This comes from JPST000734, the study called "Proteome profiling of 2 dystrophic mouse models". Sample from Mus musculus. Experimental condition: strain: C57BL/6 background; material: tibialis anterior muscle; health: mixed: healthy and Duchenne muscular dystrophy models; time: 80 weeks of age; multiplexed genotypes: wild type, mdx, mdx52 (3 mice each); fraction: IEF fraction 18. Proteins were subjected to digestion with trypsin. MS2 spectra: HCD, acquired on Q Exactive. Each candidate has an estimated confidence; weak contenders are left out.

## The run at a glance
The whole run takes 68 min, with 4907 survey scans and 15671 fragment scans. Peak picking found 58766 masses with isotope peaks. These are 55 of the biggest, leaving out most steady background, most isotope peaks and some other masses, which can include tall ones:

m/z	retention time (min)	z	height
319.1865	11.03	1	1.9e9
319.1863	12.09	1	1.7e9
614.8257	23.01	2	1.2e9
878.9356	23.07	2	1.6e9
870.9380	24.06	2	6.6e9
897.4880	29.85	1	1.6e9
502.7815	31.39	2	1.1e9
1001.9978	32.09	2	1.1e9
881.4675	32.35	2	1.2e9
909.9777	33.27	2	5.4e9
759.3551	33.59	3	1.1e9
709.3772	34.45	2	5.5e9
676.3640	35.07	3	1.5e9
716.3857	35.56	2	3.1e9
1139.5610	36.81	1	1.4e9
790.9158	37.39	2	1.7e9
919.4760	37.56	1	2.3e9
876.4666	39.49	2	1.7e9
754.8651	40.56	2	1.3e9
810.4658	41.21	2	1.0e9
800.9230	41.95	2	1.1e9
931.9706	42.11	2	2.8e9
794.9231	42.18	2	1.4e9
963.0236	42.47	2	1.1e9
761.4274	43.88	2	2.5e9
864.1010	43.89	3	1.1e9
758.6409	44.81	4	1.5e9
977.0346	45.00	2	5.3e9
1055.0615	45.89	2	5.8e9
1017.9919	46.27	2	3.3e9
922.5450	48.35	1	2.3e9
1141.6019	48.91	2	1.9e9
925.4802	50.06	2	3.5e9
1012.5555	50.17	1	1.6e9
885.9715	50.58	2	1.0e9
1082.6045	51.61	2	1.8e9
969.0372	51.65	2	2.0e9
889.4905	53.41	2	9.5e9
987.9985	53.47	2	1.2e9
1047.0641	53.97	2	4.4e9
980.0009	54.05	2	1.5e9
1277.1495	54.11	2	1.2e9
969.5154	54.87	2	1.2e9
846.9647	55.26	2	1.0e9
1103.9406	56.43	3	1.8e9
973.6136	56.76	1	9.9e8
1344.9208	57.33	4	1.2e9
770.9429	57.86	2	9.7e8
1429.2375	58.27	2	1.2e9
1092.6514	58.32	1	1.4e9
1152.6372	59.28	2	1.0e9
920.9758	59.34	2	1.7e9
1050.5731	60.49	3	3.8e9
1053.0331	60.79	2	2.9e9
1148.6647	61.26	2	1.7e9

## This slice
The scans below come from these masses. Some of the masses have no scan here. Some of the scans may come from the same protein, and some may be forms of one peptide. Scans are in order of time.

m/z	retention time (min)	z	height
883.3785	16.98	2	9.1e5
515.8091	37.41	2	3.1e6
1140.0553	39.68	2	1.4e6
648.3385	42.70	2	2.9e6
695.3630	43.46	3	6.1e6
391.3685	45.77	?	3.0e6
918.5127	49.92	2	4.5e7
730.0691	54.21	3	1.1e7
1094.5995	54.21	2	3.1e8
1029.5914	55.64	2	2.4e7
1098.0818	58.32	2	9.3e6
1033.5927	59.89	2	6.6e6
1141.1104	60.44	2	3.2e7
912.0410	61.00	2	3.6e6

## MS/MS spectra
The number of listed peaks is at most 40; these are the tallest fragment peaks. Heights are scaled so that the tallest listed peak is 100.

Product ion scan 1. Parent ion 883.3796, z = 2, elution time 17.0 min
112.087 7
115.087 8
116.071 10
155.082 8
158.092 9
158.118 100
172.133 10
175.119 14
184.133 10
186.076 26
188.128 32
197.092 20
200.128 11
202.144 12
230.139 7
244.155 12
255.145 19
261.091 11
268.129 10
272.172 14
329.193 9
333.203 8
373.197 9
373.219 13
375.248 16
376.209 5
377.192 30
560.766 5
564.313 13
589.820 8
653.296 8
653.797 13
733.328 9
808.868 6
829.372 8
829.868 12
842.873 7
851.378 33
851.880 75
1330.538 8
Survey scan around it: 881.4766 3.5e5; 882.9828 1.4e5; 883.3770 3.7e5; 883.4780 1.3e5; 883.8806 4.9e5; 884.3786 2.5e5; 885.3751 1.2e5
Matched peaks: y1 175.12, y2 272.17, y3 373.22, y6 733.33, y11++ 653.30, b2 261.09, y1-NH3 158.09, y2-NH3 255.15, b2-CH4SO 197.09, b3-CH4SO 268.13, p-CH4SO++ 851.38, imm R-NH3 112.09
Possible peptides:
- (+42.01)-AM(+15.99)AEGERTEC(+57.02)AETPR, probability 90%
Source protein: Serine/threonine-protein phosphatase 5 (Ppp5c, Q60676)

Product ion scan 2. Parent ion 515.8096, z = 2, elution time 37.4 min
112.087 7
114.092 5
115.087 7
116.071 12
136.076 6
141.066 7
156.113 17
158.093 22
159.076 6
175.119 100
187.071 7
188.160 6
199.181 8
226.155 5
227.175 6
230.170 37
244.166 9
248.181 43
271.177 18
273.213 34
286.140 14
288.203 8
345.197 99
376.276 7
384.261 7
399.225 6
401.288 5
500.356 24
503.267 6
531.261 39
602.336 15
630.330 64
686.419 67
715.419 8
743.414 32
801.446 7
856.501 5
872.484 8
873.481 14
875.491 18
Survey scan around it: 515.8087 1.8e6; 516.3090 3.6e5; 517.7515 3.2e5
Matched peaks: y1 175.12, y2 288.20, y3 401.29, y4 500.36, y6 686.42, b1 345.20, b3 531.26, b4 630.33, b5 743.41, b6 856.50, y1-NH3 158.09, y2-NH3 271.18, y3-NH3 384.26, a3 503.27, a4 602.34, a5 715.42, internal GE-CO 159.08, internal GE 187.07, internal LL-CO 199.18, internal LL 227.18, internal GEV 286.14, internal GEVL 399.23, imm R-NH3 112.09, whole tag 230.17
Possible peptides:
- (+229.16)-N(+0.98)GEVLLR, probability 99%
Source protein: Nuclear prelamin A recognition factor (Narf, Q9CYQ7)

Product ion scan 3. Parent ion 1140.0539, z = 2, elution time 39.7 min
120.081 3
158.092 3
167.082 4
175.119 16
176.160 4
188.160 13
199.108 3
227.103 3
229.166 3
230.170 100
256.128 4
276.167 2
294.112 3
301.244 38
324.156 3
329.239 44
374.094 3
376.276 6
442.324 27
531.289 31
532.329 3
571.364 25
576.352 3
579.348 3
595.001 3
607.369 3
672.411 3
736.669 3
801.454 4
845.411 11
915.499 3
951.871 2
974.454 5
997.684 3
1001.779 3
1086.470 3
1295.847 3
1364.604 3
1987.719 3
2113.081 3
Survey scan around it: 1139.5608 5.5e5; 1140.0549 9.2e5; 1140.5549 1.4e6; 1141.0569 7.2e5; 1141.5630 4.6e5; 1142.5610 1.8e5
Matched peaks: y1 175.12, y2 276.17, y5 531.29, y8 845.41, y9 974.45, y12 1364.60, b1 329.24, b2 442.32, b3 571.36, b4 672.41, b5 801.45, b6 915.50, y1-NH3 158.09, y10-NH3 1086.47, a1 301.24, internal EP-CO 199.11, internal EP 227.10, internal PSA 256.13, imm F 120.08, whole tag 230.17
Possible peptides:
- (+229.16)-VLETENNFEEGQEPSATR, probability 99%
Source protein: Microtubule-actin cross-linking factor 1, isoforms 1/2/3/4 (Macf1, Q9QXZ0)

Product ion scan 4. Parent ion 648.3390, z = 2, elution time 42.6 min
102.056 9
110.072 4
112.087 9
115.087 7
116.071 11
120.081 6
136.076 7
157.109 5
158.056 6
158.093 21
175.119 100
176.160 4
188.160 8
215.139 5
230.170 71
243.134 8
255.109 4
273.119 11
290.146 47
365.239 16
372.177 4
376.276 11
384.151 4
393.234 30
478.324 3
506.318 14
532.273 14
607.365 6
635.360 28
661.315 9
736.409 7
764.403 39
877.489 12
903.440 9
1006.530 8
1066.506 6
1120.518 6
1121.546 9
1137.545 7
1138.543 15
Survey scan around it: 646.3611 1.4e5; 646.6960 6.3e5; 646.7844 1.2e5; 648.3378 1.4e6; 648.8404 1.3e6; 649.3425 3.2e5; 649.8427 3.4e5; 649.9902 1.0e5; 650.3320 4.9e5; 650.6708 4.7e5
Matched peaks: y1 175.12, y2 290.15, y4 532.27, y5 661.32, y7 903.44, b1 393.23, b2 506.32, b3 635.36, b4 764.40, b5 877.49, b6 1006.53, b7 1121.55, y1-H2O 157.11, y1-NH3 158.09, y2-NH3 273.12, a1 365.24, a2 478.32, a3 607.37, a4 736.41, internal LE-CO 215.14, internal LE 243.13, internal LEE 372.18, imm E 102.06, imm R-NH3 112.09, imm Y 136.08, whole tag 230.17
Possible peptides:
- (+229.16)-YLEELEDR, probability 99%
Source protein: Protein misato homolog 1 (Msto1, Q2YDW2)

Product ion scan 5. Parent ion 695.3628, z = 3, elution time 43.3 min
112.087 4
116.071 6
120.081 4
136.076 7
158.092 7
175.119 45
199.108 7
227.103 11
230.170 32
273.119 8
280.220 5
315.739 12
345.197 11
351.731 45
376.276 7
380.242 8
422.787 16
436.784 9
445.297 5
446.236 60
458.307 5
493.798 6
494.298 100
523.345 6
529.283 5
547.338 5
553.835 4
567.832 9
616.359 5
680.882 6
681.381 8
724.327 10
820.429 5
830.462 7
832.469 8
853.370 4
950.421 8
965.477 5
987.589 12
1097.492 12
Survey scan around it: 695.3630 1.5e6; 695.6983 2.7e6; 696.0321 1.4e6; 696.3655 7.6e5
Matched peaks: y1 376.28, y5 950.42, y6 1097.49, b1 345.20, b3++ 380.24, b4++ 436.78, b5 987.59, b5++ 494.30, b6++ 567.83, imm F 120.08, whole tag 230.17
Possible peptides:
- (+229.16)-DGK(+229.16)LDFEEFMK(+229.16) with a potassium ion in place of a proton (+37.956 Da) (unlocalised), probability 90%
Source protein: Mitochondrial adenyl nucleotide antiporter SLC25A24 (Slc25a24, Q8BMD8)

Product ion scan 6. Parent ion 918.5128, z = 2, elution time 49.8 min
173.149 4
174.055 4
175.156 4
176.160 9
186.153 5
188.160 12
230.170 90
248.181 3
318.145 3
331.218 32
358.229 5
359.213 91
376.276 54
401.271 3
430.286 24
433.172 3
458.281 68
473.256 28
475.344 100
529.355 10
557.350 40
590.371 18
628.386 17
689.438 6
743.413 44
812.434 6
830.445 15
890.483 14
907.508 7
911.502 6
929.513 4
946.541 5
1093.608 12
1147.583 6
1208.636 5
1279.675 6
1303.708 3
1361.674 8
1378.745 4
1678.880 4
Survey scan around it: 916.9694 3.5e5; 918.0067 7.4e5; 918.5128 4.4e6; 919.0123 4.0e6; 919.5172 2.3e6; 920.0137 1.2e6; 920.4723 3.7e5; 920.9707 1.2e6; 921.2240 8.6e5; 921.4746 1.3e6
Matched peaks: y1 376.28, y2 475.34, y3 590.37, y4 689.44, y5 907.51, y7 1093.61, y8 1208.64, y9 1279.68, y10 1378.75, b1 359.21, b2 458.28, b3 557.35, b4 628.39, b5 743.41, b6 830.45, b7 929.51, b8 1147.58, b10 1361.67, y5-NH3 890.48, b6-H2O 812.43, b7-H2O 911.50, a1 331.22, a2 430.29, a3 529.36, internal VW(+31.99) 318.15, internal W(+31.99)VD 433.17, whole tag 230.17
Possible peptides:
- (+229.16)-EVVADSVW(+31.99)VDVK(+229.16), probability 90%
Source protein: Complement C3 (C3, P01027)

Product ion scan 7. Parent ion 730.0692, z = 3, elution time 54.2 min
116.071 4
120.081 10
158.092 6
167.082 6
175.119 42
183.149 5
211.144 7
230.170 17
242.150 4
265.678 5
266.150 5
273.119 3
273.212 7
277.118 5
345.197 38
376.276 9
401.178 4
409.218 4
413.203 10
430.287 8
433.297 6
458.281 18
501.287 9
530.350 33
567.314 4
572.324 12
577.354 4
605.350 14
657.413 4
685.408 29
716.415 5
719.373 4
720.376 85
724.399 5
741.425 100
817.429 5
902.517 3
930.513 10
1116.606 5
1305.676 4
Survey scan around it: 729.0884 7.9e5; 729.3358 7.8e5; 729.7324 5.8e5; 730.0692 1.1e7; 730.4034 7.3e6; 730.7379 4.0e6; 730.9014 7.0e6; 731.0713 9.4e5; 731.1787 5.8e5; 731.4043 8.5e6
Matched peaks: y1 376.28, y2 433.30, y3 530.35, y3++ 265.68, y5 716.42, b3 501.29, b4 572.32, b5 685.41, a5 657.41, p-NH3+++ 724.40, internal PSVE 413.20, imm F 120.08, whole tag 230.17
Possible peptides:
- (+229.16)-VGDAIPSVEVFEGEPGK(+229.16), probability 90%
Source protein: Peroxiredoxin-5, mitochondrial (Prdx5, P99029)

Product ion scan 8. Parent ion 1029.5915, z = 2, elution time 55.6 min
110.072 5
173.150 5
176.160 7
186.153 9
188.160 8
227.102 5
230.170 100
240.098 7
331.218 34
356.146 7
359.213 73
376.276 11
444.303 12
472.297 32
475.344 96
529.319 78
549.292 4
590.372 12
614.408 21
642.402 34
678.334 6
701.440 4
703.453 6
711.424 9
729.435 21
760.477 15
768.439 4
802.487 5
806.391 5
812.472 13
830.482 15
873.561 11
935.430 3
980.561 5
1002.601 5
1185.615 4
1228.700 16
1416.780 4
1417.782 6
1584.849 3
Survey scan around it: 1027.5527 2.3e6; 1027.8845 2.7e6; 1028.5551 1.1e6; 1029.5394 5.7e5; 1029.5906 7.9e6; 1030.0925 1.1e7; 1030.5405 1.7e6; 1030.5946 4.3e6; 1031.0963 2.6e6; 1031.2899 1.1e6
Matched peaks: y2 475.34, y3 590.37, y4 703.45, y5 760.48, y6 873.56, y7 1002.60, y9 1228.70, y11 1416.78, b1 359.21, b2 472.30, b3 529.32, b4 642.40, b5 729.44, b6 830.48, b9 1185.62, b5-H2O 711.42, b6-H2O 812.47, a1 331.22, a2 444.30, a4 614.41, a5 701.44, a6 802.49, internal PE 227.10, internal PEE 356.15, whole tag 230.17, y11 iso1 1417.78
Possible peptides:
- (+229.16)-ELGISTPEELGLDK(+229.16)V, probability 99%
Source protein: Cytochrome c oxidase subunit 5A, mitochondrial (Cox5a, P12787)

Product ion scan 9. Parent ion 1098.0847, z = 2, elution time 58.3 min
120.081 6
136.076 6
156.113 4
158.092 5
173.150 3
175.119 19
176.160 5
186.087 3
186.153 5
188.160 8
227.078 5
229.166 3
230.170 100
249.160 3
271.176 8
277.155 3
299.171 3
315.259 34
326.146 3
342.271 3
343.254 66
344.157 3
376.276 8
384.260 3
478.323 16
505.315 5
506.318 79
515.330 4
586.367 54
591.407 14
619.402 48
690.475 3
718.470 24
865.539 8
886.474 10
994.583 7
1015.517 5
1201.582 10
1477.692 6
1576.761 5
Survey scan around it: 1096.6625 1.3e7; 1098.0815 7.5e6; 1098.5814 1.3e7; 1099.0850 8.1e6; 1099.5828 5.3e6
Matched peaks: y1 175.12, y5 515.33, y6 586.37, y9 886.47, y10 1015.52, y12 1201.58, y14 1477.69, y15 1576.76, b1 343.25, b2 506.32, b3 619.40, b4 718.47, b5 865.54, b6 994.58, y1-NH3 158.09, y2-NH3 271.18, y3-NH3 384.26, a1 315.26, a2 478.32, a3 591.41, a4 690.48, internal GQ 186.09, internal YI-CO 249.16, internal YI 277.16, internal AGGL 299.17, imm F 120.08, imm Y 136.08, whole tag 230.17
Possible peptides:
- (+229.16)-LYIVFEGEEGQDAGGLLR, probability 99%
Source protein: E3 ubiquitin-protein ligase HUWE1 (Huwe1, Q7TMY8)

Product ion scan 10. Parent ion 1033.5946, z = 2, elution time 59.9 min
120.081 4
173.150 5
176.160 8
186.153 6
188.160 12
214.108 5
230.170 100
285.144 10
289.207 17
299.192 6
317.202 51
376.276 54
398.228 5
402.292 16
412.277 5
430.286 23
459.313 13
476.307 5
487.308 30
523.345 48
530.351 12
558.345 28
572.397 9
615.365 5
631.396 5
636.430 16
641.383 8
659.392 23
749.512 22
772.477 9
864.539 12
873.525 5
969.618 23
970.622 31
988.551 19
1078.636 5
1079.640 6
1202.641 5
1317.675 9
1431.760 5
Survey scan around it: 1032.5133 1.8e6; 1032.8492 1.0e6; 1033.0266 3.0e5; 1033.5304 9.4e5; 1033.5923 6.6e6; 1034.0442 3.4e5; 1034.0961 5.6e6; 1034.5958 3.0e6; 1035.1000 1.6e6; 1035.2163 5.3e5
Matched peaks: y1 376.28, y2 523.35, y3 636.43, y4 749.51, y5 864.54, y7 1078.64, b1 317.20, b2 430.29, b3 487.31, b4 558.35, b5 659.39, b6 772.48, b7 873.53, b8 988.55, b10 1202.64, b11 1317.68, b2-H2O 412.28, b5-H2O 641.38, a1 289.21, a2 402.29, a3 459.31, a4 530.35, a5 631.40, imm F 120.08, whole tag 230.17, y7 iso1 1079.64
Possible peptides:
- (+229.16)-SIGATLTDVDDLIFK(+229.16), probability 99%
Source protein: Intermembrane lipid transfer protein VPS13C (Vps13c, Q8BX70)

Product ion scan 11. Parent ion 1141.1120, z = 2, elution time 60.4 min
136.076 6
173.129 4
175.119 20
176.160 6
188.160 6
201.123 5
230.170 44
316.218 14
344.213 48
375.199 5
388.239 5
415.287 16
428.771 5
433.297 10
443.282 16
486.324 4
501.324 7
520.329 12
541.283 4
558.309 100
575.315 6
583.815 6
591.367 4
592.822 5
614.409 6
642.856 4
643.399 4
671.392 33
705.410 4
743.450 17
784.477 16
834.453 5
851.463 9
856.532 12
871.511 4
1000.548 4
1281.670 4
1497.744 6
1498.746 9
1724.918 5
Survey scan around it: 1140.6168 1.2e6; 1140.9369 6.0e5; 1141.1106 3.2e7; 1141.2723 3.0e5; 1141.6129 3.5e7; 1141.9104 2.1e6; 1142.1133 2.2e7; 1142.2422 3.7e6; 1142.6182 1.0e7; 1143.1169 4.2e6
Matched peaks: y1 175.12, y3 375.20, y5 575.32, y7 851.46, y11 1281.67, y13 1497.74, b1 344.21, b2 443.28, b3 558.31, b4 671.39, b5 784.48, b6 871.51, b7 1000.55, b3-NH3 541.28, a1 316.22, a2 415.29, a4 643.40, internal IS-CO 173.13, internal IS 201.12, imm Y 136.08, whole tag 230.17, y13 iso1 1498.75
Possible peptides:
- (+229.16)-NVDLISETTVELYSLAER, probability 99%
Source protein: Protein kinase C theta type (Prkcq, Q02111)

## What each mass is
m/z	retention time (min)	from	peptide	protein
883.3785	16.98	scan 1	(+42.01)-AM(+15.99)AEGERTEC(+57.02)AETPR	Ppp5c
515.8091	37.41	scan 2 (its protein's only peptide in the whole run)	(+229.16)-N(+0.98)GEVLLR	Narf (rests on one peptide)
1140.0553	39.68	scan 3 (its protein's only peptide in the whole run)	(+229.16)-VLETENNFEEGQEPSATR	Macf1 (rests on one peptide)
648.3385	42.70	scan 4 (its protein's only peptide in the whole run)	(+229.16)-YLEELEDR	Msto1 (rests on one peptide)
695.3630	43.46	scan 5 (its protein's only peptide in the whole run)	(+229.16)-DGK(+229.16)LDFEEFMK(+229.16) with a potassium ion in place of a proton (+37.956 Da); the site is not settled	Slc25a24 (rests on one peptide)
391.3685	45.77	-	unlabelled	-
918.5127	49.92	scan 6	(+229.16)-EVVADSVW(+31.99)VDVK(+229.16)	C3
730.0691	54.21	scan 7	(+229.16)-VGDAIPSVEVFEGEPGK(+229.16)	Prdx5
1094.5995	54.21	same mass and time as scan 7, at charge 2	(+229.16)-VGDAIPSVEVFEGEPGK(+229.16)	Prdx5
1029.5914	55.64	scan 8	(+229.16)-ELGISTPEELGLDK(+229.16)V	Cox5a
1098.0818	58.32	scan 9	(+229.16)-LYIVFEGEEGQDAGGLLR	Huwe1
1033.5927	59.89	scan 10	(+229.16)-SIGATLTDVDDLIFK(+229.16)	Vps13c
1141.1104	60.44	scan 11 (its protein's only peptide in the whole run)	(+229.16)-NVDLISETTVELYSLAER	Prkcq (rests on one peptide)
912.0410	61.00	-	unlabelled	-